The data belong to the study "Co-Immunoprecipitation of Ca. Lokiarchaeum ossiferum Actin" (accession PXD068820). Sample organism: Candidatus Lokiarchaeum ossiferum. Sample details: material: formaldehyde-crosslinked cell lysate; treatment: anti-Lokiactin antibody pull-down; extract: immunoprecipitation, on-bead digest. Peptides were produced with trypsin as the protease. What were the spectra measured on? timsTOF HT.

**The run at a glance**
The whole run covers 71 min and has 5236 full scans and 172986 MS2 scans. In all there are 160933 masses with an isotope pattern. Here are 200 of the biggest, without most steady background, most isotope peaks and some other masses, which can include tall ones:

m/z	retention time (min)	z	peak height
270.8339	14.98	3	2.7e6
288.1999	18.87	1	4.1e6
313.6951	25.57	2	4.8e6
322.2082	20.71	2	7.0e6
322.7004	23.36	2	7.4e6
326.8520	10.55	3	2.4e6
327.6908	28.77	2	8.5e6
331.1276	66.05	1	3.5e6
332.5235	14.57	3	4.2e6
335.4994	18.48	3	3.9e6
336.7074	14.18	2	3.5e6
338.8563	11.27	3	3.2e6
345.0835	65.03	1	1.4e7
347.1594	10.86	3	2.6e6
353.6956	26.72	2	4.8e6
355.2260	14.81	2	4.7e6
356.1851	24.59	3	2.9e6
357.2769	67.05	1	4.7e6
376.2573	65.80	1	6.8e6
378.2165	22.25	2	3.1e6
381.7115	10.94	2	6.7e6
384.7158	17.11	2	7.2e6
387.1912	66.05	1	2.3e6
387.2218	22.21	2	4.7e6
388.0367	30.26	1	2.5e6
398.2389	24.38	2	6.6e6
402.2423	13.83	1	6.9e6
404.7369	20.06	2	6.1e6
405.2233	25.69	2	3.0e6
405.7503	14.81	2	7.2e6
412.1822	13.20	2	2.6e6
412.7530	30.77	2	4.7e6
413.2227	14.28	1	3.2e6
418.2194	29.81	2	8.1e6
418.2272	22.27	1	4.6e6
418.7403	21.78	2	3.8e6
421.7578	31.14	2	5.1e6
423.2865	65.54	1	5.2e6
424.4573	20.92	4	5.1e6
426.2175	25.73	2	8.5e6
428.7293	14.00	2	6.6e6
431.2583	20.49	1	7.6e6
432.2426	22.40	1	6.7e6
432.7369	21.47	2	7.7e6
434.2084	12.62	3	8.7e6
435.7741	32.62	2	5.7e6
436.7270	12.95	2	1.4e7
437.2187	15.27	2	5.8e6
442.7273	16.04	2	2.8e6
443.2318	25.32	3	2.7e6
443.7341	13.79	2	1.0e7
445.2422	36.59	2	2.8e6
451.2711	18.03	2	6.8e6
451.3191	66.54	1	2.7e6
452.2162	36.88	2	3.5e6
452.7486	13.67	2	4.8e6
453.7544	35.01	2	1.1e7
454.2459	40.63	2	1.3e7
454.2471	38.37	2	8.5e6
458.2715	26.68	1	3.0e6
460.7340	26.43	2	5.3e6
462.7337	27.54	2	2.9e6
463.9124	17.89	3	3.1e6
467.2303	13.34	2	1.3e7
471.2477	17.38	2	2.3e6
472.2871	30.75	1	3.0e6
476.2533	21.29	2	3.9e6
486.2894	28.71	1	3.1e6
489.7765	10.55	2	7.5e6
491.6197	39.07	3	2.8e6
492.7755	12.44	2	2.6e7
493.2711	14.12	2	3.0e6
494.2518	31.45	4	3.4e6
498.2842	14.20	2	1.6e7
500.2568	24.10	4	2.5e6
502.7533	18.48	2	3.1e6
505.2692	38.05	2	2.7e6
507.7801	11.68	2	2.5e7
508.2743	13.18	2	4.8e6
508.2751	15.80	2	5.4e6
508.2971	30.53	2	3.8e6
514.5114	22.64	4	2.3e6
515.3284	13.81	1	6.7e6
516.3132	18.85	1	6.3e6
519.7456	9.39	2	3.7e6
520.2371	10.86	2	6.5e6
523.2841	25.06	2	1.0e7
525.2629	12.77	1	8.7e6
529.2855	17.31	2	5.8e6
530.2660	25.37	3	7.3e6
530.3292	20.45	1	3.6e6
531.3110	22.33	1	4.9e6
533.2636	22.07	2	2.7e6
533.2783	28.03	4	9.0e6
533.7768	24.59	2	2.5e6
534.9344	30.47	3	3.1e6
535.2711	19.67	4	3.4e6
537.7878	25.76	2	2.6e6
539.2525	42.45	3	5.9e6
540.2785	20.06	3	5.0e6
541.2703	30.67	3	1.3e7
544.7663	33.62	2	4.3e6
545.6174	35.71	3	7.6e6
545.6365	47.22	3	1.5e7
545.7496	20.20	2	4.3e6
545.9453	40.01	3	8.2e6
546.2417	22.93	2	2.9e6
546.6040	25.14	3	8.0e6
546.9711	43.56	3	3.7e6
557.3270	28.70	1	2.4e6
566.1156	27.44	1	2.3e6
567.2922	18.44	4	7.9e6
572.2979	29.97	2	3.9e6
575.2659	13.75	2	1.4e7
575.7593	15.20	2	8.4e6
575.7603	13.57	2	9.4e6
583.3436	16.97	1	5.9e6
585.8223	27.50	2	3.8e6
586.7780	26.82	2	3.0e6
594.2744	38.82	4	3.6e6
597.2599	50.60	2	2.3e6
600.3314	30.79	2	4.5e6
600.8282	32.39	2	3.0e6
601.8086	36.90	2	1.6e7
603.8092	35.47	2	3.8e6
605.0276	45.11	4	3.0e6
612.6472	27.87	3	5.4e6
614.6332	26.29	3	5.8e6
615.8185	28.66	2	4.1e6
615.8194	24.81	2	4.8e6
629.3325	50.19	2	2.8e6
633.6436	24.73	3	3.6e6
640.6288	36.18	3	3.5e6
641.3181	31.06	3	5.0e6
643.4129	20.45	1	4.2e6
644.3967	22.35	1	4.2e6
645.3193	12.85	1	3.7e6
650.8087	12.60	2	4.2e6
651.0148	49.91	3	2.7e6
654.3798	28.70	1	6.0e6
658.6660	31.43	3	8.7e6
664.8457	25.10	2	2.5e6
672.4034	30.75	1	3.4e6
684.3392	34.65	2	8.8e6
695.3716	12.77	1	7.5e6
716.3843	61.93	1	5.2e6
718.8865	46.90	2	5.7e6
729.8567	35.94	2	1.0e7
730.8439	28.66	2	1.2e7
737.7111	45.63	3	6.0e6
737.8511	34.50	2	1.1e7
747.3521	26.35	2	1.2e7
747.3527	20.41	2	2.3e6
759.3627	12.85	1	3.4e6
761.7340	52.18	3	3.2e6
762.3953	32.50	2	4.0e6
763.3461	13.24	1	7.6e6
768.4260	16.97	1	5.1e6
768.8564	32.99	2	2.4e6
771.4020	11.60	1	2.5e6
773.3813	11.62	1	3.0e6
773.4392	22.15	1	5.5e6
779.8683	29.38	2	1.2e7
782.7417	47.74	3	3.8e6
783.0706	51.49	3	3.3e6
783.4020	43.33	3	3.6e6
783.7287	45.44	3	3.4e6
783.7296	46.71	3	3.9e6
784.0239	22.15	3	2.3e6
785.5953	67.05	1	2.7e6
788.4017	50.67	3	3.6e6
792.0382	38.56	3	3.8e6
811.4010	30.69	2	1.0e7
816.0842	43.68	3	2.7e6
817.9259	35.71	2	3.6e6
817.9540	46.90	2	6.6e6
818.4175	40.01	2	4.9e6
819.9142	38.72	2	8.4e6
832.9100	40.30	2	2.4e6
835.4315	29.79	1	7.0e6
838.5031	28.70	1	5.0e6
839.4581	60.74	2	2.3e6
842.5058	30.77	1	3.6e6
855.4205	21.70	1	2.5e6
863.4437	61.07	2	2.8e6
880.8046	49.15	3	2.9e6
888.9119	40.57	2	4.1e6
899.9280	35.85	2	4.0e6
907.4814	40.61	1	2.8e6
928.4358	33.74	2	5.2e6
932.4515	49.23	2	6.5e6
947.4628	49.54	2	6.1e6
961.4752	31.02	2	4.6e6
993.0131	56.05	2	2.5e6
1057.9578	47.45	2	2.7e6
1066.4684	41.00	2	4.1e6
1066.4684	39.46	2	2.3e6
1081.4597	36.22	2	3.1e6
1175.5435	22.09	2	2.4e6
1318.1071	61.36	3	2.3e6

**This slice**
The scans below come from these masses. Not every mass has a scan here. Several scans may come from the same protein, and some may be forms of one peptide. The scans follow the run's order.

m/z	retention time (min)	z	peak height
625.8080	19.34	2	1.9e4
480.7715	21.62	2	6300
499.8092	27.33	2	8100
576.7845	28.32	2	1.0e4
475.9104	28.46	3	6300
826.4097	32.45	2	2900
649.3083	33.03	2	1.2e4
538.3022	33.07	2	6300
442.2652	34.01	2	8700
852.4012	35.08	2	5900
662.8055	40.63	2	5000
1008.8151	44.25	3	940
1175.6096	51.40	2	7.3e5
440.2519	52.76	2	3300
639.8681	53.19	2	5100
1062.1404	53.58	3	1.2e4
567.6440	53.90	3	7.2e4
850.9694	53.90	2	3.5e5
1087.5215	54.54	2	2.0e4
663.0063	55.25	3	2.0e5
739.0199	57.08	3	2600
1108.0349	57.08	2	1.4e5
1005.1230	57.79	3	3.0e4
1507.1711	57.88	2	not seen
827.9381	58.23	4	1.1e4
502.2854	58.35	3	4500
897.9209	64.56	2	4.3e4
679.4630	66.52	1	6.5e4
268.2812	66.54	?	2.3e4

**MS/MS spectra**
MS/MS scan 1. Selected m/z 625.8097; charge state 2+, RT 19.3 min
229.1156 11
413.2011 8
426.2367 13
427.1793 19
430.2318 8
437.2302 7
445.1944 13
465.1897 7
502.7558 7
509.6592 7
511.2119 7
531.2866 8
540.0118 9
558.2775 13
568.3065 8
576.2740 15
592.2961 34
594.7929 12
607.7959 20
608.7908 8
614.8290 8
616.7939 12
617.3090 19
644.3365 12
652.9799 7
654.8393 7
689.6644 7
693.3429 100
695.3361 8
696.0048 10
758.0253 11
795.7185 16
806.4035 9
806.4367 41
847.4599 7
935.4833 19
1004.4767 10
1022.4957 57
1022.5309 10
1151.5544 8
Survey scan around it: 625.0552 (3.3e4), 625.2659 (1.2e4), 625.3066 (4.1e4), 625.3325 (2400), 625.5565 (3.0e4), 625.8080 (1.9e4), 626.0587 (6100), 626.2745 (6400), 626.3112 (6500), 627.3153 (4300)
Potential peptides:
- VESEITTENTK (confident, 99%)
From: Transcription regulator TrmB N-terminal domain-containing protein (NEF87_000448, A0ABY6HLH3)
Labelled peaks:
229.1156 11 b2
413.2011 8 none
426.2367 13 none
427.1793 19 b4-18
430.2318 8 none
437.2302 7 none
445.1944 13 b4
465.1897 7 none
502.7558 7 y9-18(2+)
509.6592 7 none
511.2119 7 none
531.2866 8 none
540.0118 9 none
558.2775 13 b5
568.3065 8 none
576.2740 15 y10(2+)
592.2961 34 y5
594.7929 12 none
607.7959 20 none
608.7908 8 none
614.8290 8 none
616.7939 12 precursor-18(2+)
617.3090 19 none
644.3365 12 none
652.9799 7 none
654.8393 7 none
689.6644 7 none
693.3429 100 y6
695.3361 8 none
696.0048 10 none
758.0253 11 none
795.7185 16 none
806.4035 9 none
806.4367 41 y7
847.4599 7 none
935.4833 19 y8
1004.4767 10 y9-18
1022.4957 57 y9
1022.5309 10 none
1151.5544 8 y10

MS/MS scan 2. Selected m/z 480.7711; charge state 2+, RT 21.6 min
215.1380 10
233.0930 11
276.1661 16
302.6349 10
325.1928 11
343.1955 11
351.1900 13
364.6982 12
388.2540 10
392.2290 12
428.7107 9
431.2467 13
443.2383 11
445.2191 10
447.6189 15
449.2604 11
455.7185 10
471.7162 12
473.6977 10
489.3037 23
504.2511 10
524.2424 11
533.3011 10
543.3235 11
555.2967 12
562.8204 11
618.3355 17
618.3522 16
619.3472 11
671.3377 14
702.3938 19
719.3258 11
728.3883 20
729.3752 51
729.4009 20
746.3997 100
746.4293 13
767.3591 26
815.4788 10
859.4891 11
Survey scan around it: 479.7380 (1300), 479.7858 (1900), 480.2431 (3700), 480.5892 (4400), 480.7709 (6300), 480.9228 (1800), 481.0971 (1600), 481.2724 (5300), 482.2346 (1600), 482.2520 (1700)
Potential peptides:
- TIQETIQK (confident, 99%)
From: Transcription regulator TrmB N-terminal domain-containing protein (NEF87_000448, A0ABY6HLH3)
Labelled peaks:
215.1380 10 b2
233.0930 11 none
276.1661 16 none
302.6349 10 none
325.1928 11 none
343.1955 11 b3
351.1900 13 none
364.6982 12 y6-18(2+)
388.2540 10 y3
392.2290 12 none
428.7107 9 none
431.2467 13 none
443.2383 11 none
445.2191 10 none
447.6189 15 none
449.2604 11 none
455.7185 10 none
471.7162 12 none
473.6977 10 none
489.3037 23 y4
504.2511 10 none
524.2424 11 none
533.3011 10 none
543.3235 11 none
555.2967 12 none
562.8204 11 none
618.3355 17 none
618.3522 16 y5
619.3472 11 none
671.3377 14 none
702.3938 19 none
719.3258 11 none
728.3883 20 y6-18
729.3752 51 y6-17
729.4009 20 none
746.3997 100 y6
746.4293 13 none
767.3591 26 none
815.4788 10 none
859.4891 11 y7

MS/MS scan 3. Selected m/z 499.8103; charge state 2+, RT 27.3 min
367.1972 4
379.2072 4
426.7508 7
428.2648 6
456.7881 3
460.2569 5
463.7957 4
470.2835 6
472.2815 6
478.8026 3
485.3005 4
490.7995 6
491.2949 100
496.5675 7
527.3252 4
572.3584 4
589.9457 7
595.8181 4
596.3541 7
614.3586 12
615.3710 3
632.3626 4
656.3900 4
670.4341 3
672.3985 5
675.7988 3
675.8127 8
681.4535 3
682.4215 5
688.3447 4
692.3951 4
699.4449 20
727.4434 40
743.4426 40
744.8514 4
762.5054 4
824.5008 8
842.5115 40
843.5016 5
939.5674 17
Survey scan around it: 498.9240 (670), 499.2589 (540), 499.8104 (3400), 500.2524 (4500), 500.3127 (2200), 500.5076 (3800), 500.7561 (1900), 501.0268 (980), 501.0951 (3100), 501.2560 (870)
Potential peptides:
- RVATVSLPR (confident, 99%)
From: Trypsin (P00761, Sus scrofa), a common contaminant
Labelled peaks:
367.1972 4 none
379.2072 4 none
426.7508 7 none
428.2648 6 b4
456.7881 3 none
460.2569 5 none
463.7957 4 none
470.2835 6 none
472.2815 6 y4
478.8026 3 none
485.3005 4 none
490.7995 6 precursor-18(2+)
491.2949 100 precursor-17(2+)
496.5675 7 none
527.3252 4 b5
572.3584 4 none
589.9457 7 none
595.8181 4 none
596.3541 7 b6-18
614.3586 12 b6
615.3710 3 none
632.3626 4 none
656.3900 4 none
670.4341 3 none
672.3985 5 y6
675.7988 3 none
675.8127 8 none
681.4535 3 none
682.4215 5 none
688.3447 4 none
692.3951 4 none
699.4449 20 a7
727.4434 40 b7
743.4426 40 y7
744.8514 4 none
762.5054 4 none
824.5008 8 b8
842.5115 40 y8
843.5016 5 none
939.5674 17 none

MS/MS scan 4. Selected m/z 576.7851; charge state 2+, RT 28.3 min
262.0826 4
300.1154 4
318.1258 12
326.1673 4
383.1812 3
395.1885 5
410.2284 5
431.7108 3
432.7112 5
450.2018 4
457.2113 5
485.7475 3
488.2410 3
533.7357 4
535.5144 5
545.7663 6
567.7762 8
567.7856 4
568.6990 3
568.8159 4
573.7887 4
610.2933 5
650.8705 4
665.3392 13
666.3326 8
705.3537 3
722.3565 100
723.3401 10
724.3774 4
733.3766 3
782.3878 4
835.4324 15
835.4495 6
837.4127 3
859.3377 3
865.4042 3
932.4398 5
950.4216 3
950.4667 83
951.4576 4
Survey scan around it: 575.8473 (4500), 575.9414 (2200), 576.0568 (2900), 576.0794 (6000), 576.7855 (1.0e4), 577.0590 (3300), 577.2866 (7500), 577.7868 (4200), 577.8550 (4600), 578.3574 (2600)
Potential peptides:
- TTDLGSQFQR (probable, 90%)
From: Transcription regulator TrmB N-terminal domain-containing protein (NEF87_000448, A0ABY6HLH3)
Labelled peaks:
262.0826 4 none
300.1154 4 b3-18
318.1258 12 b3
326.1673 4 none
383.1812 3 none
395.1885 5 none
410.2284 5 none
431.7108 3 none
432.7112 5 none
450.2018 4 none
457.2113 5 none
485.7475 3 none
488.2410 3 b5
533.7357 4 none
535.5144 5 none
545.7663 6 none
567.7762 8 precursor-18(2+)
567.7856 4 none
568.6990 3 none
568.8159 4 none
573.7887 4 none
610.2933 5 none
650.8705 4 none
665.3392 13 y5
666.3326 8 none
705.3537 3 none
722.3565 100 y6
723.3401 10 none
724.3774 4 none
733.3766 3 none
782.3878 4 none
835.4324 15 none
835.4495 6 y7
837.4127 3 none
859.3377 3 none
865.4042 3 none
932.4398 5 none
950.4216 3 none
950.4667 83 y8
951.4576 4 none

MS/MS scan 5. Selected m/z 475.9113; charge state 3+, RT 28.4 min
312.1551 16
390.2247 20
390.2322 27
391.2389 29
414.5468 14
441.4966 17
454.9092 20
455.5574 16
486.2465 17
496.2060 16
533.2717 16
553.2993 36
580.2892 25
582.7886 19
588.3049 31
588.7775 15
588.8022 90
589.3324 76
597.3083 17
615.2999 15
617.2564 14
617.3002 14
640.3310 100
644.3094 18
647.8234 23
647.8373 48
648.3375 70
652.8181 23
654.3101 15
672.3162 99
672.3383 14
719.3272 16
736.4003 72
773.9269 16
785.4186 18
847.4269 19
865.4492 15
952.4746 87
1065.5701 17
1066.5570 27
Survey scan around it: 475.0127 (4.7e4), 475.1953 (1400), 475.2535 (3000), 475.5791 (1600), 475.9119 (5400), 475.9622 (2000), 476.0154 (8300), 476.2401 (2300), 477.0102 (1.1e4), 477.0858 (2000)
Potential peptides:
- MTQLSEFGEQKK (confident, 99%)
From: Uncharacterized protein (NEF87_003044, A0ABY6HW21)
Labelled peaks:
312.1551 16 none
390.2247 20 none
390.2322 27 none
391.2389 29 none
414.5468 14 none
441.4966 17 none
454.9092 20 none
455.5574 16 none
486.2465 17 none
496.2060 16 none
533.2717 16 none
553.2993 36 none
580.2892 25 none
582.7886 19 none
588.3049 31 y10-18(2+)
588.7775 15 none
588.8022 90 y10-17(2+)
589.3324 76 y5
597.3083 17 y10(2+)
615.2999 15 none
617.2564 14 none
617.3002 14 none
640.3310 100 none
644.3094 18 none
647.8234 23 none
647.8373 48 y11(2+)
648.3375 70 y11(2+) M+1
652.8181 23 none
654.3101 15 none
672.3162 99 none
672.3383 14 none
719.3272 16 none
736.4003 72 y6
773.9269 16 none
785.4186 18 none
847.4269 19 y7-18
865.4492 15 y7
952.4746 87 y8
1065.5701 17 y9
1066.5570 27 none

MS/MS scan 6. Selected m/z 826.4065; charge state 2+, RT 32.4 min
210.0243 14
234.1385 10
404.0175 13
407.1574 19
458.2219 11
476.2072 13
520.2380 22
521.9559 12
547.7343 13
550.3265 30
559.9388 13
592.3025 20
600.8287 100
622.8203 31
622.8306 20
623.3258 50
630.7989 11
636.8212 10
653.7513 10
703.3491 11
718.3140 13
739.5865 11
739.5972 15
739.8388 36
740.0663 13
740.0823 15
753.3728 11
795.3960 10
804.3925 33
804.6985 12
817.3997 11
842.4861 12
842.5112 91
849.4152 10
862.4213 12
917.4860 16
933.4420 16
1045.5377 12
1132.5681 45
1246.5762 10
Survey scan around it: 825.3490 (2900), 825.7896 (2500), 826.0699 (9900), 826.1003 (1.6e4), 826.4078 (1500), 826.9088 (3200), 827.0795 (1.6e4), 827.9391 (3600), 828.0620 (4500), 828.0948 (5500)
Potential peptides:
- NEYISQITAQNSQR (probable, 90%)
From: Transcription regulator TrmB N-terminal domain-containing protein (NEF87_000448, A0ABY6HLH3)
Labelled peaks:
210.0243 14 none
234.1385 10 none
404.0175 13 none
407.1574 19 b3
458.2219 11 none
476.2072 13 none
520.2380 22 b4
521.9559 12 none
547.7343 13 none
550.3265 30 none
559.9388 13 none
592.3025 20 none
600.8287 100 none
622.8203 31 none
622.8306 20 none
623.3258 50 y11(2+)
630.7989 11 none
636.8212 10 none
653.7513 10 none
703.3491 11 y6
718.3140 13 b6-17
739.5865 11 none
739.5972 15 none
739.8388 36 none
740.0663 13 none
740.0823 15 none
753.3728 11 none
795.3960 10 none
804.3925 33 y7
804.6985 12 none
817.3997 11 precursor-18(2+)
842.4861 12 none
842.5112 91 none
849.4152 10 none
862.4213 12 none
917.4860 16 y8
933.4420 16 none
1045.5377 12 y9
1132.5681 45 y10
1246.5762 10 none

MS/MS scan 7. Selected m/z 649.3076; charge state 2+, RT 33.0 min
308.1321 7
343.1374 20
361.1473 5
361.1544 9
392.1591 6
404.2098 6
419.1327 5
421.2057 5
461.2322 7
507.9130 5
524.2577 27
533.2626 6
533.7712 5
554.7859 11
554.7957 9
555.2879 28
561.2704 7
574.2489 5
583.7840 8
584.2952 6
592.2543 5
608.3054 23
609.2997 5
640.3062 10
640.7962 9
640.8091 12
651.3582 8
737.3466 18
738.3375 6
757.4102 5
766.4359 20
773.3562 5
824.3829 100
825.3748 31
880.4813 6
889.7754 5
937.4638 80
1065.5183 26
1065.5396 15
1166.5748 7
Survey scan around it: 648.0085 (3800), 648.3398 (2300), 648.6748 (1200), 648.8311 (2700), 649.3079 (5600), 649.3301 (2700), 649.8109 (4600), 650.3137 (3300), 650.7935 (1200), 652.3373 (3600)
Against scan 5, this peptide measures about 128.11 Da lighter. Moved by the same mass, divided by the ion's charge: that scan's y5 to 461.2322 (y4 here), y7 to 737.3466 (y6 here), y9 to 937.4638 (y8 here), y10(2+) to 533.2626 (y9(2+) here), y11(2+) to 583.7840 (y10(2+) here).
Potential peptides:
- MTQLSEFGEQK (confident, 99%)
From: Uncharacterized protein (NEF87_003044, A0ABY6HW21)
Labelled peaks:
308.1321 7 none
343.1374 20 b3-18
361.1473 5 none
361.1544 9 b3
392.1591 6 none
404.2098 6 y3
419.1327 5 none
421.2057 5 none
461.2322 7 y4
507.9130 5 none
524.2577 27 y9-18(2+)
533.2626 6 y9(2+)
533.7712 5 none
554.7859 11 none
554.7957 9 none
555.2879 28 none
561.2704 7 b5
574.2489 5 none
583.7840 8 y10(2+)
584.2952 6 none
592.2543 5 none
608.3054 23 y5
609.2997 5 none
640.3062 10 precursor-18(2+)
640.7962 9 precursor-17(2+)
640.8091 12 precursor-18(2+) M+1
651.3582 8 none
737.3466 18 y6
738.3375 6 none
757.4102 5 none
766.4359 20 none
773.3562 5 none
824.3829 100 y7
825.3748 31 none
880.4813 6 none
889.7754 5 none
937.4638 80 y8
1065.5183 26 y9
1065.5396 15 none
1166.5748 7 y10

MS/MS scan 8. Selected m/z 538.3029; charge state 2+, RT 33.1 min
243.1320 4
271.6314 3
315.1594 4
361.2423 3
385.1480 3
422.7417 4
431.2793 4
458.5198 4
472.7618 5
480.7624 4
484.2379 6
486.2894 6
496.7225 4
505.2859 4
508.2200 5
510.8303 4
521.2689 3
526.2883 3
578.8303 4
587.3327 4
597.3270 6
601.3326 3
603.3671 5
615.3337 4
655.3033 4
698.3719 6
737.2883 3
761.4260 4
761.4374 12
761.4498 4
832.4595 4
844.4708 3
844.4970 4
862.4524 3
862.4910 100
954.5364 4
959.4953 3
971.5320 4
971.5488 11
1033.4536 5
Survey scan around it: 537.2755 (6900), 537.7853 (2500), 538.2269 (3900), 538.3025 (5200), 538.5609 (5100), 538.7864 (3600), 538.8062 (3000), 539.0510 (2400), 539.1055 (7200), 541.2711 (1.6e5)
Potential peptides:
- NVTGTLELTK (likely, 70%)
- another sequence or form (unlikely, 30%)
From: Transcription regulator TrmB N-terminal domain-containing protein (NEF87_000448, A0ABY6HLH3), if the peptide is right
Labelled peaks:
243.1320 4 LE internal
271.6314 3 none
315.1594 4 none
361.2423 3 y3
385.1480 3 none
422.7417 4 y8-18(2+)
431.2793 4 none
458.5198 4 none
472.7618 5 y9-17(2+)
480.7624 4 none
484.2379 6 none
486.2894 6 none
496.7225 4 none
505.2859 4 none
508.2200 5 none
510.8303 4 none
521.2689 3 none
526.2883 3 none
578.8303 4 none
587.3327 4 none
597.3270 6 none
601.3326 3 none
603.3671 5 y5
615.3337 4 none
655.3033 4 none
698.3719 6 none
737.2883 3 none
761.4260 4 none
761.4374 12 y7
761.4498 4 none
832.4595 4 none
844.4708 3 y8-18
844.4970 4 none
862.4524 3 none
862.4910 100 y8
954.5364 4 none
959.4953 3 none
971.5320 4 none
971.5488 11 none
1033.4536 5 none

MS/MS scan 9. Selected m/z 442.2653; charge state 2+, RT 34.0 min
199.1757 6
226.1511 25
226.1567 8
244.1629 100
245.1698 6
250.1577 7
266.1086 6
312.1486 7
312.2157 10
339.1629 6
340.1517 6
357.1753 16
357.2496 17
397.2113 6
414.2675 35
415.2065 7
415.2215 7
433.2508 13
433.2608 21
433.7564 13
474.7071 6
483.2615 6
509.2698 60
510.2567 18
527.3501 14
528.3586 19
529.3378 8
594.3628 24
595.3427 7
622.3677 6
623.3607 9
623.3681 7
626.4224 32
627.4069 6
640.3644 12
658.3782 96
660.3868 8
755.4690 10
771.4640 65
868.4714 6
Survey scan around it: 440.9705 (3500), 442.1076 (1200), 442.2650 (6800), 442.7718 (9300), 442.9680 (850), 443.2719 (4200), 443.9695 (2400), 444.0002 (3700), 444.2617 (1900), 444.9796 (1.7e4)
Potential peptides:
- QEVLGIPK (confident, 99%)
From: Uncharacterized protein (NEF87_003044, A0ABY6HW21)
Labelled peaks:
199.1757 6 none
226.1511 25 none
226.1567 8 none
244.1629 100 y2
245.1698 6 none
250.1577 7 none
266.1086 6 none
312.1486 7 none
312.2157 10 none
339.1629 6 b3-18
340.1517 6 b3-17
357.1753 16 b3
357.2496 17 y3
397.2113 6 none
414.2675 35 y4
415.2065 7 none
415.2215 7 none
433.2508 13 none
433.2608 21 precursor-18(2+)
433.7564 13 precursor-17(2+)
474.7071 6 none
483.2615 6 none
509.2698 60 b5-18
510.2567 18 b5-17
527.3501 14 y5
528.3586 19 none
529.3378 8 none
594.3628 24 none
595.3427 7 none
622.3677 6 b6-18
623.3607 9 none
623.3681 7 none
626.4224 32 y6
627.4069 6 none
640.3644 12 b6
658.3782 96 none
660.3868 8 none
755.4690 10 y7
771.4640 65 none
868.4714 6 none

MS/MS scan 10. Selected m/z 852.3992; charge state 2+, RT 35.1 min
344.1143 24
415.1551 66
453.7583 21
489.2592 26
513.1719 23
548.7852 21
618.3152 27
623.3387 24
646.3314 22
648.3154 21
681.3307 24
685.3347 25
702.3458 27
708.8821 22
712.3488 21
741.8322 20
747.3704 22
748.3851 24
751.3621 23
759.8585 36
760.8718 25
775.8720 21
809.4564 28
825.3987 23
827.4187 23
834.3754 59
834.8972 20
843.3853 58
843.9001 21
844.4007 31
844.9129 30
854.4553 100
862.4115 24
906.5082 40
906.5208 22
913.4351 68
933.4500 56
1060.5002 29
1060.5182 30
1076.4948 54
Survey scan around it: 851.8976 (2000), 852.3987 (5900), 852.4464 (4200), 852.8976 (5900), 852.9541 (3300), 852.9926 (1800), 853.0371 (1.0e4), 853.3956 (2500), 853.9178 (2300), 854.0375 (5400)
Potential peptides:
- NADTELFGTHENDLK (probable, 90%)
From: Transcription regulator TrmB N-terminal domain-containing protein (NEF87_000448, A0ABY6HLH3)
Labelled peaks:
344.1143 24 none
415.1551 66 none
453.7583 21 none
489.2592 26 y4
513.1719 23 none
548.7852 21 none
618.3152 27 y5
623.3387 24 none
646.3314 22 none
648.3154 21 none
681.3307 24 none
685.3347 25 none
702.3458 27 y12(2+)
708.8821 22 none
712.3488 21 none
741.8322 20 none
747.3704 22 none
748.3851 24 none
751.3621 23 none
759.8585 36 y13(2+)
760.8718 25 none
775.8720 21 none
809.4564 28 none
825.3987 23 none
827.4187 23 none
834.3754 59 none
834.8972 20 none
843.3853 58 precursor-18(2+)
843.9001 21 precursor-17(2+)
844.4007 31 precursor-17(2+) M+1
844.9129 30 none
854.4553 100 none
862.4115 24 none
906.5082 40 none
906.5208 22 none
913.4351 68 y8
933.4500 56 none
1060.5002 29 y9
1060.5182 30 none
1076.4948 54 none

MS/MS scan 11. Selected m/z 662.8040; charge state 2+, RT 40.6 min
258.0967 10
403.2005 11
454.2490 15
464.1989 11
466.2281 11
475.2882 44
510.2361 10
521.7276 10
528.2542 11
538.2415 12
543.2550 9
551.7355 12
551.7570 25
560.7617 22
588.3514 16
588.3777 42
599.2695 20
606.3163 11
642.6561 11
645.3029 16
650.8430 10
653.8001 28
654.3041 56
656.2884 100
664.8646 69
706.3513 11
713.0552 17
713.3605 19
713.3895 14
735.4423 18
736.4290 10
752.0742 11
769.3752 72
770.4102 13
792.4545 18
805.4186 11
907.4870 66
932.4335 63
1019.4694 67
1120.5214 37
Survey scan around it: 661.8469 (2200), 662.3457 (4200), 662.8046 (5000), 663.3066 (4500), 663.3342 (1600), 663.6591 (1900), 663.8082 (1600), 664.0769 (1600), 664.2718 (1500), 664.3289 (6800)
Potential peptides:
- GFTSYLGSYSDK (confident, 99%)
From: Transcription regulator TrmB N-terminal domain-containing protein (NEF87_000448, A0ABY6HLH3)
Labelled peaks:
258.0967 10 none
403.2005 11 none
454.2490 15 none
464.1989 11 none
466.2281 11 none
475.2882 44 none
510.2361 10 y9(2+)
521.7276 10 none
528.2542 11 none
538.2415 12 none
543.2550 9 none
551.7355 12 none
551.7570 25 y10-18(2+)
560.7617 22 y10(2+)
588.3514 16 none
588.3777 42 none
599.2695 20 y5
606.3163 11 none
642.6561 11 none
645.3029 16 none
650.8430 10 none
653.8001 28 precursor-18(2+)
654.3041 56 precursor-17(2+)
656.2884 100 y6
664.8646 69 none
706.3513 11 none
713.0552 17 none
713.3605 19 none
713.3895 14 none
735.4423 18 none
736.4290 10 none
752.0742 11 none
769.3752 72 y7
770.4102 13 none
792.4545 18 none
805.4186 11 none
907.4870 66 none
932.4335 63 y8
1019.4694 67 y9
1120.5214 37 y10

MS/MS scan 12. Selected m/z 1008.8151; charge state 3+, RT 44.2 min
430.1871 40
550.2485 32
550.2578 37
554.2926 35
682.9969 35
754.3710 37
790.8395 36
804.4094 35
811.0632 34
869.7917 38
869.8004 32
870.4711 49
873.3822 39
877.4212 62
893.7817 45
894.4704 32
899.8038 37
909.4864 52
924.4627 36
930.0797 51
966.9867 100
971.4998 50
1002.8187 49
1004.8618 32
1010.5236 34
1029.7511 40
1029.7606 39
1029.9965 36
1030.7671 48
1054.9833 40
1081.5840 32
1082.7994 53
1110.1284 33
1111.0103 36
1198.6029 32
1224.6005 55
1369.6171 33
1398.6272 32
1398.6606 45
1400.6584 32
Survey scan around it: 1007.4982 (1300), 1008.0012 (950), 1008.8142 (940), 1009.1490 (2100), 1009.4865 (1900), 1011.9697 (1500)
Potential peptides: not identified

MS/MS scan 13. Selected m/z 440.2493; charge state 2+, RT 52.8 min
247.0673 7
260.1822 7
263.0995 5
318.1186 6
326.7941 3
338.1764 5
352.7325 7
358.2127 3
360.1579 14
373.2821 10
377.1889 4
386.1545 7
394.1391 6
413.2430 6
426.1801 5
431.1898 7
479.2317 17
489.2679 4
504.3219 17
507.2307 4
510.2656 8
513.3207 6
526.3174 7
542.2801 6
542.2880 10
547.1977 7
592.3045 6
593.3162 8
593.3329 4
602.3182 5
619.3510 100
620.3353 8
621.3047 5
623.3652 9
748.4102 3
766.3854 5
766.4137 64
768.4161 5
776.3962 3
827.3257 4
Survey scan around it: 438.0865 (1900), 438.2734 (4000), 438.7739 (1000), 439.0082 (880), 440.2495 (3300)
Potential peptides:
- LFDMLLK (probable, 95%)
From: Aromatic-amino-acid aminotransferase 2 (NEF87_002444, A0ABY6HUD6)
Labelled peaks:
247.0673 7 none
260.1822 7 none
263.0995 5 none
318.1186 6 none
326.7941 3 none
338.1764 5 none
352.7325 7 none
358.2127 3 none
360.1579 14 DML internal
373.2821 10 y3
377.1889 4 none
386.1545 7 none
394.1391 6 none
413.2430 6 none
426.1801 5 none
431.1898 7 none
479.2317 17 a4
489.2679 4 none
504.3219 17 y4
507.2307 4 b4
510.2656 8 none
513.3207 6 none
526.3174 7 none
542.2801 6 none
542.2880 10 none
547.1977 7 none
592.3045 6 none
593.3162 8 none
593.3329 4 none
602.3182 5 y5-17
619.3510 100 y5
620.3353 8 none
621.3047 5 none
623.3652 9 none
748.4102 3 y6-18
766.3854 5 none
766.4137 64 y6
768.4161 5 none
776.3962 3 none
827.3257 4 none

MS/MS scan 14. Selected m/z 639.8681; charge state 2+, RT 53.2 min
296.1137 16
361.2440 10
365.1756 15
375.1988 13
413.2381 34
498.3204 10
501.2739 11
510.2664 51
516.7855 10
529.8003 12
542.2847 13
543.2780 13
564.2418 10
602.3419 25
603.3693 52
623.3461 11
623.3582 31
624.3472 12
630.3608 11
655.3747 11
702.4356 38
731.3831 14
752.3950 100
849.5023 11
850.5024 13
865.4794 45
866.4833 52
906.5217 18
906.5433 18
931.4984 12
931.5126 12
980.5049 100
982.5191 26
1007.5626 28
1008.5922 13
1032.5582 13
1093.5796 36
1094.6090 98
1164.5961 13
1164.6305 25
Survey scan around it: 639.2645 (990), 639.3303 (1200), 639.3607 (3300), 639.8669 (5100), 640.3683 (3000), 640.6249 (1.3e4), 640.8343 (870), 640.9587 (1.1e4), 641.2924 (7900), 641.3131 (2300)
Potential peptides:
- AISTGFVEILTK (confident, 99%)
From: Transcription regulator TrmB N-terminal domain-containing protein (NEF87_000448, A0ABY6HLH3)
Labelled peaks:
296.1137 16 none
361.2440 10 y3
365.1756 15 none
375.1988 13 none
413.2381 34 none
498.3204 10 none
501.2739 11 none
510.2664 51 none
516.7855 10 none
529.8003 12 none
542.2847 13 none
543.2780 13 none
564.2418 10 none
602.3419 25 none
603.3693 52 y5
623.3461 11 none
623.3582 31 none
624.3472 12 none
630.3608 11 none
655.3747 11 none
702.4356 38 y6
731.3831 14 none
752.3950 100 none
849.5023 11 y7
850.5024 13 none
865.4794 45 none
866.4833 52 none
906.5217 18 y8
906.5433 18 none
931.4984 12 none
931.5126 12 none
980.5049 100 none
982.5191 26 none
1007.5626 28 y9
1008.5922 13 none
1032.5582 13 none
1093.5796 36 none
1094.6090 98 y10
1164.5961 13 none
1164.6305 25 none
Probably mixed in: LALDLEIATYR [z=2] - 413.2381 = b4 | 510.2664 = y4 | 623.3461 = y5 | 980.5049 = y8 | 1093.5796 = y9

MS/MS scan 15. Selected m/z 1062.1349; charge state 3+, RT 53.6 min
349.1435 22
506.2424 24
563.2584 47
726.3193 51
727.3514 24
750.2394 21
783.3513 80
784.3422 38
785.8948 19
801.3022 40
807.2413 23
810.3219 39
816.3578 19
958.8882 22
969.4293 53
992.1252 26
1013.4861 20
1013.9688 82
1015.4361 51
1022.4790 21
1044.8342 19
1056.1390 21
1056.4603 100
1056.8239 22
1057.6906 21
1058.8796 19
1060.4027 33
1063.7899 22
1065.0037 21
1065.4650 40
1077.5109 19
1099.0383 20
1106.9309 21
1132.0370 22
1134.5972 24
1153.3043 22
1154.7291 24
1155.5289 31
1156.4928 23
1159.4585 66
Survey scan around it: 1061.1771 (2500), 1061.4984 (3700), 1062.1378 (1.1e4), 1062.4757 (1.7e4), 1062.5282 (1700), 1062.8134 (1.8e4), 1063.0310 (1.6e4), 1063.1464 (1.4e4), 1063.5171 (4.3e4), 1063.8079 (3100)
Potential peptides:
- DSC[+57.0215]QGDSGGPVVC[+57.0215]NGQLQGIVSWGYGC[+57.0215]AQK (probable, 90%)
From: Trypsin (P00761, Sus scrofa), a common contaminant
Labelled peaks:
349.1435 22 none
506.2424 24 y4
563.2584 47 y5
726.3193 51 y6
727.3514 24 y13(2+)
750.2394 21 b7
783.3513 80 y7
784.3422 38 none
785.8948 19 none
801.3022 40 none
807.2413 23 none
810.3219 39 none
816.3578 19 none
958.8882 22 none
969.4293 53 y8
992.1252 26 none
1013.4861 20 y18(2+)
1013.9688 82 none
1015.4361 51 none
1022.4790 21 none
1044.8342 19 none
1056.1390 21 precursor-18(3+)
1056.4603 100 y9
1056.8239 22 none
1057.6906 21 none
1058.8796 19 none
1060.4027 33 b11
1063.7899 22 none
1065.0037 21 none
1065.4650 40 none
1077.5109 19 none
1099.0383 20 none
1106.9309 21 none
1132.0370 22 none
1134.5972 24 none
1153.3043 22 none
1154.7291 24 none
1155.5289 31 y10
1156.4928 23 none
1159.4585 66 b12

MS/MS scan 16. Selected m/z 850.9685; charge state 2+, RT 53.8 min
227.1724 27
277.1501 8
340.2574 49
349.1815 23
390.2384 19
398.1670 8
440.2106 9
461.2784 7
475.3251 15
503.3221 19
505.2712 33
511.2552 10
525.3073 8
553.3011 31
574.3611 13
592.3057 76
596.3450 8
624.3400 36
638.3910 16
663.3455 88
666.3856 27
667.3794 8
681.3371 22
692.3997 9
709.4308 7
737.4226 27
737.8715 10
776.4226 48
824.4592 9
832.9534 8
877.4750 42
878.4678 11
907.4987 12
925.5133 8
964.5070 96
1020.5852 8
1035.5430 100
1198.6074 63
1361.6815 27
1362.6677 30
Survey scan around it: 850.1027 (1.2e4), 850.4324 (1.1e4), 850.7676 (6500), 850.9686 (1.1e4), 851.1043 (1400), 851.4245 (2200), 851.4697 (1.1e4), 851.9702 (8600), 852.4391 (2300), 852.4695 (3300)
Potential peptides:
- LLIYYASTLASGVSSR (likely, 75%)
- another sequence or form (unlikely, 25%)
Labelled peaks:
227.1724 27 b2
277.1501 8 none
340.2574 49 b3
349.1815 23 y3
390.2384 19 LIY internal
398.1670 8 none
440.2106 9 none
461.2784 7 none
475.3251 15 a4
503.3221 19 b4
505.2712 33 y5
511.2552 10 IYYA internal
525.3073 8 none
553.3011 31 LIYY internal
574.3611 13 none
592.3057 76 y6
596.3450 8 none
624.3400 36 none
638.3910 16 a5
663.3455 88 y7
666.3856 27 b5
667.3794 8 none
681.3371 22 y13(2+)
692.3997 9 none
709.4308 7 a6
737.4226 27 b6
737.8715 10 y14(2+)
776.4226 48 y8
824.4592 9 b7
832.9534 8 none
877.4750 42 y9
878.4678 11 none
907.4987 12 b8-18
925.5133 8 b8
964.5070 96 y10
1020.5852 8 b9-18
1035.5430 100 y11
1198.6074 63 y12
1361.6815 27 y13
1362.6677 30 none

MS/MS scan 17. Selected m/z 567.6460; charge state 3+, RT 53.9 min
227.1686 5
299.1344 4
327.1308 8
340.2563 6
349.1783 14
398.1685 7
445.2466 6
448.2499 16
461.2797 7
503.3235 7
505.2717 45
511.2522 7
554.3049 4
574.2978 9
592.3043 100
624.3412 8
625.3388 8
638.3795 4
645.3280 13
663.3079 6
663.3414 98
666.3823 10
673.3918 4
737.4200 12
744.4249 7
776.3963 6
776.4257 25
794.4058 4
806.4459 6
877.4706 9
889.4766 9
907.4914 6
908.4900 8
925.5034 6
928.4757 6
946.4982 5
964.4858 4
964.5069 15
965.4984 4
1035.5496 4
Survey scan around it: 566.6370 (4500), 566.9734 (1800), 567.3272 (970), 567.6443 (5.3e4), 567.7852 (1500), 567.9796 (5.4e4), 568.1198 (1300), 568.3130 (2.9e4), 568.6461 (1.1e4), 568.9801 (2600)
Potential peptides:
- LLIYYASTLASGVSSR (likely, 75%)
- another sequence or form (unlikely, 25%)
Labelled peaks:
227.1686 5 none
299.1344 4 none
327.1308 8 YY internal
340.2563 6 b3
349.1783 14 y3
398.1685 7 YYA internal
445.2466 6 none
448.2499 16 y4
461.2797 7 none
503.3235 7 b4
505.2717 45 y5
511.2522 7 IYYA internal
554.3049 4 none
574.2978 9 y6-18
592.3043 100 y6
624.3412 8 none
625.3388 8 none
638.3795 4 none
645.3280 13 y7-18
663.3079 6 none
663.3414 98 y7
666.3823 10 b5
673.3918 4 none
737.4200 12 b6
744.4249 7 none
776.3963 6 none
776.4257 25 y8
794.4058 4 none
806.4459 6 b7-18
877.4706 9 y9
889.4766 9 none
907.4914 6 b8-18
908.4900 8 none
925.5034 6 b8
928.4757 6 none
946.4982 5 y10-18
964.4858 4 none
964.5069 15 y10
965.4984 4 none
1035.5496 4 y11

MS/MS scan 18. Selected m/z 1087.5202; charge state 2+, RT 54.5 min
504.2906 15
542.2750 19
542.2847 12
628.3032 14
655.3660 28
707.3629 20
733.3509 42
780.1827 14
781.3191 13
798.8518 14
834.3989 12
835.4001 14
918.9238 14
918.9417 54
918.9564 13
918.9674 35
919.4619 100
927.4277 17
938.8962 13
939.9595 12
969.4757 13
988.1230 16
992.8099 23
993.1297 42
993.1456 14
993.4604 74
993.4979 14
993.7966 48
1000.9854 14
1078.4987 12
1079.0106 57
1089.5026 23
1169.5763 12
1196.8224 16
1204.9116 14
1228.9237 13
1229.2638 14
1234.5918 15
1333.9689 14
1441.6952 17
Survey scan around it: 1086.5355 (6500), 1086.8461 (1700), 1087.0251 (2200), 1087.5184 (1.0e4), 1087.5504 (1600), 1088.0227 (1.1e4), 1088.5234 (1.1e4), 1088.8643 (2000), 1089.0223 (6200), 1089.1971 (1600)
Potential peptides:
- SSYPGQITGNM[+15.9949]ICVGFLEGGK (possible, 45%)
- another sequence or form (possible, 55%)
From: Trypsin (P00761, Sus scrofa), a common contaminant, if the peptide is right
Labelled peaks:
504.2906 15 none
542.2750 19 none
542.2847 12 none
628.3032 14 none
655.3660 28 none
707.3629 20 y7
733.3509 42 b7
780.1827 14 none
781.3191 13 none
798.8518 14 none
834.3989 12 b8
835.4001 14 none
918.9238 14 none
918.9417 54 none
918.9564 13 y18(2+)
918.9674 35 none
919.4619 100 none
927.4277 17 none
938.8962 13 none
939.9595 12 none
969.4757 13 none
988.1230 16 none
992.8099 23 none
993.1297 42 none
993.1456 14 none
993.4604 74 none
993.4979 14 none
993.7966 48 none
1000.9854 14 none
1078.4987 12 precursor-18(2+)
1079.0106 57 precursor-17(2+)
1089.5026 23 none
1169.5763 12 y11
1196.8224 16 none
1204.9116 14 none
1228.9237 13 none
1229.2638 14 none
1234.5918 15 none
1333.9689 14 none
1441.6952 17 y14

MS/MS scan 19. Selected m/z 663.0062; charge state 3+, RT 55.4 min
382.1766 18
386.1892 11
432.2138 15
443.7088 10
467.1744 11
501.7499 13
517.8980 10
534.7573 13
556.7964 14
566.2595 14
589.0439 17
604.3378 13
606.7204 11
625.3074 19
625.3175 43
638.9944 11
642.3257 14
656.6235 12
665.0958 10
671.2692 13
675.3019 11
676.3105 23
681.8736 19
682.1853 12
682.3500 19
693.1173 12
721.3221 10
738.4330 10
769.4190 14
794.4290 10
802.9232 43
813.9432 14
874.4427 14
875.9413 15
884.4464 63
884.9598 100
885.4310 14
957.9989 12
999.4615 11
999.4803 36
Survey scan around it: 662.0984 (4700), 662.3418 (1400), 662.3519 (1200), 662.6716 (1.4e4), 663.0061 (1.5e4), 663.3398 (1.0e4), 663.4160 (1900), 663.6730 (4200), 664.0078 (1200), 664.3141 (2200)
Potential peptides: unassigned

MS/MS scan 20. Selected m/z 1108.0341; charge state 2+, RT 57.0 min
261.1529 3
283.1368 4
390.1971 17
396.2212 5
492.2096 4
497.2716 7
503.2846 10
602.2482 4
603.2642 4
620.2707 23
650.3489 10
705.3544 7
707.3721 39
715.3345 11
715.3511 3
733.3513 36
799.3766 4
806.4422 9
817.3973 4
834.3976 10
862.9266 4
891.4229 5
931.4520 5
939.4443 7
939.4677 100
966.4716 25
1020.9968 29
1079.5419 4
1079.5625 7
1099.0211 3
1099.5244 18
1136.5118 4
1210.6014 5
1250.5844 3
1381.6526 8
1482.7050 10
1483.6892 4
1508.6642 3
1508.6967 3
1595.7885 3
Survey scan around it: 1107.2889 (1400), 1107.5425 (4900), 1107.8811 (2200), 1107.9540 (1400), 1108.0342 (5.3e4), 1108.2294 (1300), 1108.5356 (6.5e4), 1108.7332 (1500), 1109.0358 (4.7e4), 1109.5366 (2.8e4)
Potential peptides:
- SSYPGQITGNMIC[+57.0215]VGFLEGGK (confident, 99%)
From: Trypsin (P00761, Sus scrofa), a common contaminant
Labelled peaks:
261.1529 3 y3
283.1368 4 none
390.1971 17 y4
396.2212 5 PGQI internal
492.2096 4 b5
497.2716 7 PGQIT internal
503.2846 10 y5
602.2482 4 b6-18
603.2642 4 none
620.2707 23 b6
650.3489 10 y6
705.3544 7 a7
707.3721 39 y7
715.3345 11 b7-18
715.3511 3 none
733.3513 36 b7
799.3766 4 none
806.4422 9 y8
817.3973 4 none
834.3976 10 b8
862.9266 4 none
891.4229 5 b9
931.4520 5 none
939.4443 7 none
939.4677 100 y18(2+)
966.4716 25 y9
1020.9968 29 y19(2+)
1079.5419 4 none
1079.5625 7 y10
1099.0211 3 precursor-18(2+)
1099.5244 18 precursor-17(2+)
1136.5118 4 b11
1210.6014 5 y11
1250.5844 3 none
1381.6526 8 y13
1482.7050 10 y14
1483.6892 4 none
1508.6642 3 none
1508.6967 3 b14
1595.7885 3 y15

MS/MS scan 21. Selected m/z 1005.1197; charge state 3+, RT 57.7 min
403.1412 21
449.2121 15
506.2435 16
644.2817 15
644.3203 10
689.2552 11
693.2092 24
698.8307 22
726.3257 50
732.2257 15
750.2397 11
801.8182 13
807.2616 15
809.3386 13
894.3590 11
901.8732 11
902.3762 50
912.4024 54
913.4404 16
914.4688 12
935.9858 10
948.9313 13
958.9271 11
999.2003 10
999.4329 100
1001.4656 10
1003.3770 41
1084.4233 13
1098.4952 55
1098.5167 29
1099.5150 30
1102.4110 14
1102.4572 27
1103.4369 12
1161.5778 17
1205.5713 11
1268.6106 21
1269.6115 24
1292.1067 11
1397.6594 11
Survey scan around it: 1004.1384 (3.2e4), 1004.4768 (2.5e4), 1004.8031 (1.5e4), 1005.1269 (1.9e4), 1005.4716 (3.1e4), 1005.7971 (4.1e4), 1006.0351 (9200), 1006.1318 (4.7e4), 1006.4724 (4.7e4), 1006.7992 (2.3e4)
Potential peptides:
- DSCQGDSGGPVVCNGQLQGIVSWGYGCAQK (probable, 90%)
From: Trypsin (P00761, Sus scrofa), a common contaminant
Labelled peaks:
403.1412 21 CNGQ internal
449.2121 15 y4
506.2435 16 y5
644.2817 15 none
644.3203 10 none
689.2552 11 none
693.2092 24 b7
698.8307 22 y13(2+)
726.3257 50 y7
732.2257 15 b8-18
750.2397 11 b8
801.8182 13 none
807.2616 15 b9
809.3386 13 none
894.3590 11 none
901.8732 11 none
902.3762 50 none
912.4024 54 y8
913.4404 16 none
914.4688 12 none
935.9858 10 none
948.9313 13 none
958.9271 11 none
999.2003 10 none
999.4329 100 y9
1001.4656 10 none
1003.3770 41 b11
1084.4233 13 b12-18
1098.4952 55 y10
1098.5167 29 none
1099.5150 30 none
1102.4110 14 none
1102.4572 27 b12
1103.4369 12 none
1161.5778 17 none
1205.5713 11 none
1268.6106 21 y12
1269.6115 24 y12 M+1
1292.1067 11 none
1397.6594 11 none

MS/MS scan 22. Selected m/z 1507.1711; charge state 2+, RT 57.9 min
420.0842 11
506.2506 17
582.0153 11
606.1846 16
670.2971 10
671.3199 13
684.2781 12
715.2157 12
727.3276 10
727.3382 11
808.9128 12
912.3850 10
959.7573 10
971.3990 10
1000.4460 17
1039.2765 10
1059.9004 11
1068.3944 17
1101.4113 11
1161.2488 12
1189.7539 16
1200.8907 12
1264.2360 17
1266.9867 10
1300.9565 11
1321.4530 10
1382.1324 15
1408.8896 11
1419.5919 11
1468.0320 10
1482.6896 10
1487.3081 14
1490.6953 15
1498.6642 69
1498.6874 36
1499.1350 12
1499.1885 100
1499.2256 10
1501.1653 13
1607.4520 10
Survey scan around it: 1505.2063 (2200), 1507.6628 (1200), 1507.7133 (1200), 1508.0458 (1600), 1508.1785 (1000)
Potential peptides:
- DSCQGDSGGPVVCNGQLQGIVSWGYGCAQK (possible, 45%)
- another sequence or form (possible, 55%)
From: Trypsin (P00761, Sus scrofa), a common contaminant, if the peptide is right
Labelled peaks:
420.0842 11 none
506.2506 17 none
582.0153 11 none
606.1846 16 b6
670.2971 10 none
671.3199 13 none
684.2781 12 none
715.2157 12 none
727.3276 10 none
727.3382 11 none
808.9128 12 none
912.3850 10 y8
959.7573 10 none
971.3990 10 none
1000.4460 17 none
1039.2765 10 none
1059.9004 11 none
1068.3944 17 none
1101.4113 11 none
1161.2488 12 none
1189.7539 16 none
1200.8907 12 none
1264.2360 17 none
1266.9867 10 none
1300.9565 11 none
1321.4530 10 none
1382.1324 15 none
1408.8896 11 none
1419.5919 11 none
1468.0320 10 none
1482.6896 10 none
1487.3081 14 none
1490.6953 15 none
1498.6642 69 precursor-17(2+)
1498.6874 36 none
1499.1350 12 none
1499.1885 100 none
1499.2256 10 none
1501.1653 13 none
1607.4520 10 none

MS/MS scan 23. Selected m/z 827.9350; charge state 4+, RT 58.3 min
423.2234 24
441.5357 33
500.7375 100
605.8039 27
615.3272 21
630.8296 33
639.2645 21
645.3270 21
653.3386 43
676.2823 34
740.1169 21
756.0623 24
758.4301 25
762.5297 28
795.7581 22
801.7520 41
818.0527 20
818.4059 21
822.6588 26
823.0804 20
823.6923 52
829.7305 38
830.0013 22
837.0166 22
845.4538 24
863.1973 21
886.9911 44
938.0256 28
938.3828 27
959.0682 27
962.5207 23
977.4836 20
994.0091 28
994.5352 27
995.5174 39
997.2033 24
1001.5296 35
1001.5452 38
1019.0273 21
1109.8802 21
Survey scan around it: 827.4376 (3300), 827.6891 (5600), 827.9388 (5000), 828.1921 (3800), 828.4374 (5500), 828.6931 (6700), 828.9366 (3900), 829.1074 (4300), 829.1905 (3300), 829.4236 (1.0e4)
Potential peptides: no peptide assigned

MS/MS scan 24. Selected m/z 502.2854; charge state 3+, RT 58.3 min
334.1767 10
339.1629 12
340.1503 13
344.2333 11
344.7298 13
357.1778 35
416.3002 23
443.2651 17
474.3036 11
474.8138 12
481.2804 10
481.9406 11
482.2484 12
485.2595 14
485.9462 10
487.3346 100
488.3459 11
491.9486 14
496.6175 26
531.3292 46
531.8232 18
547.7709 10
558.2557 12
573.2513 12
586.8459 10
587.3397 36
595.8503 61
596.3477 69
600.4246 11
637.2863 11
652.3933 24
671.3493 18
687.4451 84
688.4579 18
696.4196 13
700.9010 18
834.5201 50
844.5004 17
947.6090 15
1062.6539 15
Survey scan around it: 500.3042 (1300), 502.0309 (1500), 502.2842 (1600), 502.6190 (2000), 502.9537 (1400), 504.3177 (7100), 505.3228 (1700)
Potential peptides:
- NSIENLFSLALKR (confident, 99%)
From: Uncharacterized protein (NEF87_003044, A0ABY6HW21)
Labelled peaks:
334.1767 10 none
339.1629 12 none
340.1503 13 none
344.2333 11 y6(2+)
344.7298 13 none
357.1778 35 IEN internal
416.3002 23 y3
443.2651 17 none
474.3036 11 y8(2+)
474.8138 12 none
481.2804 10 none
481.9406 11 none
482.2484 12 none
485.2595 14 none
485.9462 10 none
487.3346 100 y4
488.3459 11 none
491.9486 14 none
496.6175 26 precursor-17(3+)
531.3292 46 y9(2+)
531.8232 18 none
547.7709 10 none
558.2557 12 b5
573.2513 12 none
586.8459 10 y10-18(2+)
587.3397 36 y10-17(2+)
595.8503 61 y10(2+)
596.3477 69 y10(2+) M+1
600.4246 11 y5
637.2863 11 none
652.3933 24 y11(2+)
671.3493 18 b6
687.4451 84 y6
688.4579 18 none
696.4196 13 none
700.9010 18 none
834.5201 50 y7
844.5004 17 none
947.6090 15 y8
1062.6539 15 none

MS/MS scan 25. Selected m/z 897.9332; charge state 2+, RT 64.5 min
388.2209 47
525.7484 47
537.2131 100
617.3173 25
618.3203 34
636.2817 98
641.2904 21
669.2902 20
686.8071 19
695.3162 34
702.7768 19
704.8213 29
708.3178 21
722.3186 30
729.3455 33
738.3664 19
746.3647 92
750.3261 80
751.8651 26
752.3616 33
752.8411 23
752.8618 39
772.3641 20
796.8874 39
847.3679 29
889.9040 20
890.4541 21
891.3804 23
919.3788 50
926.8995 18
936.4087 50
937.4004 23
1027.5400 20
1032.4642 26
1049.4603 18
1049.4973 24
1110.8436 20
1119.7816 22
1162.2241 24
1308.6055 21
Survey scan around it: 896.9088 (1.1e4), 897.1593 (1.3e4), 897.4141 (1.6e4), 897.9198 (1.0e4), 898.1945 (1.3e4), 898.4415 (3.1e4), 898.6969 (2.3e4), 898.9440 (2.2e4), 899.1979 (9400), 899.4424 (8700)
Potential peptides:
- VC[+57.0215]NYVNWIQQ[+0.9840]TIAAN (possible, 45%)
- VC[+57.0215]NYVNWIQ[+0.9840]QTIAAN (unlikely, 35%)
- VC[+57.0215]NYVNWIQQTIAAN[+0.9840] (unlikely, 15%)
The doubt is over which residue is modified.
From: Trypsin (P00761, Sus scrofa), a common contaminant
Labelled peaks for the leading candidate:
388.2209 47 y4
525.7484 47 none
537.2131 100 b4
617.3173 25 none
618.3203 34 y6
636.2817 98 b5
641.2904 21 none
669.2902 20 none
686.8071 19 none
695.3162 34 none
702.7768 19 none
704.8213 29 none
708.3178 21 none
722.3186 30 none
729.3455 33 y7-17
738.3664 19 none
746.3647 92 y7
750.3261 80 b6
751.8651 26 none
752.3616 33 none
752.8411 23 none
752.8618 39 none
772.3641 20 none
796.8874 39 none
847.3679 29 none
889.9040 20 none
890.4541 21 none
891.3804 23 none
919.3788 50 b7-17
926.8995 18 none
936.4087 50 b7
937.4004 23 none
1027.5400 20 y9-18
1032.4642 26 b8-17
1049.4603 18 none
1049.4973 24 b8
1110.8436 20 none
1119.7816 22 none
1162.2241 24 none
1308.6055 21 none

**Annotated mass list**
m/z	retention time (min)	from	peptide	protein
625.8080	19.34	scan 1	VESEITTENTK	Transcription regulator TrmB N-terminal domain-containing protein (A0ABY6HLH3)
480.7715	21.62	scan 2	TIQETIQK	Transcription regulator TrmB N-terminal domain-containing protein (A0ABY6HLH3)
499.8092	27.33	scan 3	RVATVSLPR	Trypsin (P00761) of Sus scrofa, a contaminant
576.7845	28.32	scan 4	TTDLGSQFQR	Transcription regulator TrmB N-terminal domain-containing protein (A0ABY6HLH3)
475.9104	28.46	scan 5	MTQLSEFGEQKK	Uncharacterized protein (A0ABY6HW21)
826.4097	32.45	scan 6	NEYISQITAQNSQR	Transcription regulator TrmB N-terminal domain-containing protein (A0ABY6HLH3)
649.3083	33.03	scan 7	MTQLSEFGEQK	Uncharacterized protein (A0ABY6HW21)
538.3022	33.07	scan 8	NVTGTLELTK (uncertain)	Transcription regulator TrmB N-terminal domain-containing protein (A0ABY6HLH3), if the peptide is right
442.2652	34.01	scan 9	QEVLGIPK	Uncharacterized protein (A0ABY6HW21)
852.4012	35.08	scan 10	NADTELFGTHENDLK	Transcription regulator TrmB N-terminal domain-containing protein (A0ABY6HLH3)
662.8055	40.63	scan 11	GFTSYLGSYSDK	Transcription regulator TrmB N-terminal domain-containing protein (A0ABY6HLH3)
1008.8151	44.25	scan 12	no label	-
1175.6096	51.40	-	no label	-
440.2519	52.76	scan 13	LFDMLLK	Aromatic-amino-acid aminotransferase 2 (A0ABY6HUD6)
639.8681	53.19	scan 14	AISTGFVEILTK	Transcription regulator TrmB N-terminal domain-containing protein (A0ABY6HLH3)
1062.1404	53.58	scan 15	DSC[+57.0215]QGDSGGPVVC[+57.0215]NGQLQGIVSWGYGC[+57.0215]AQK	Trypsin (P00761) of Sus scrofa, a contaminant
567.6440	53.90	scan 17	LLIYYASTLASGVSSR (uncertain)	-
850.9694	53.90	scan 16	LLIYYASTLASGVSSR (uncertain)	-
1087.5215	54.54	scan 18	SSYPGQITGNM[+15.9949]ICVGFLEGGK (only a guess)	Trypsin (P00761) of Sus scrofa, a contaminant, if the peptide is right
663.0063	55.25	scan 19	no label	-
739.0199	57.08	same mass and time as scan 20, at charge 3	SSYPGQITGNMIC[+57.0215]VGFLEGGK	Trypsin (P00761) of Sus scrofa, a contaminant
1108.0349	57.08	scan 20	SSYPGQITGNMIC[+57.0215]VGFLEGGK	Trypsin (P00761) of Sus scrofa, a contaminant
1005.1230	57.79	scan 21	DSCQGDSGGPVVCNGQLQGIVSWGYGCAQK	Trypsin (P00761) of Sus scrofa, a contaminant
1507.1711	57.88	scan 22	DSCQGDSGGPVVCNGQLQGIVSWGYGCAQK (only a guess)	Trypsin (P00761) of Sus scrofa, a contaminant, if the peptide is right
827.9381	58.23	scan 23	no label	-
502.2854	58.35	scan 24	NSIENLFSLALKR	Uncharacterized protein (A0ABY6HW21)
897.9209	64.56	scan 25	VC[+57.0215]NYVNWIQQ[+0.9840]TIAAN (site uncertain)	Trypsin (P00761) of Sus scrofa, a contaminant
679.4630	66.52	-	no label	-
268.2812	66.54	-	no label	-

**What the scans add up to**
- Scans 1, 2, 4, 6, 10, 11 and 14: 7 peptides of Transcription regulator TrmB N-terminal domain-containing protein (NEF87_000448, A0ABY6HLH3). These scans cover residues 121-132, 190-208, 303-317, 427-436, 505-518 and 700-711 of its 1018 residues. Scan 8 may belong here too.
- Scans 3, 15, 20, 21 and 25: 4 peptides of Trypsin (P00761, Sus scrofa), a common contaminant. These scans cover residues 107-115, 158-208 and 217-231 of its 231 residues. Scans 18 and 22 may belong here too.
- Scans 5, 7, 9 and 24: 4 peptides of Uncharacterized protein (NEF87_003044, A0ABY6HW21). These scans cover residues 90-101, 261-273 and 380-387 of its 400 residues.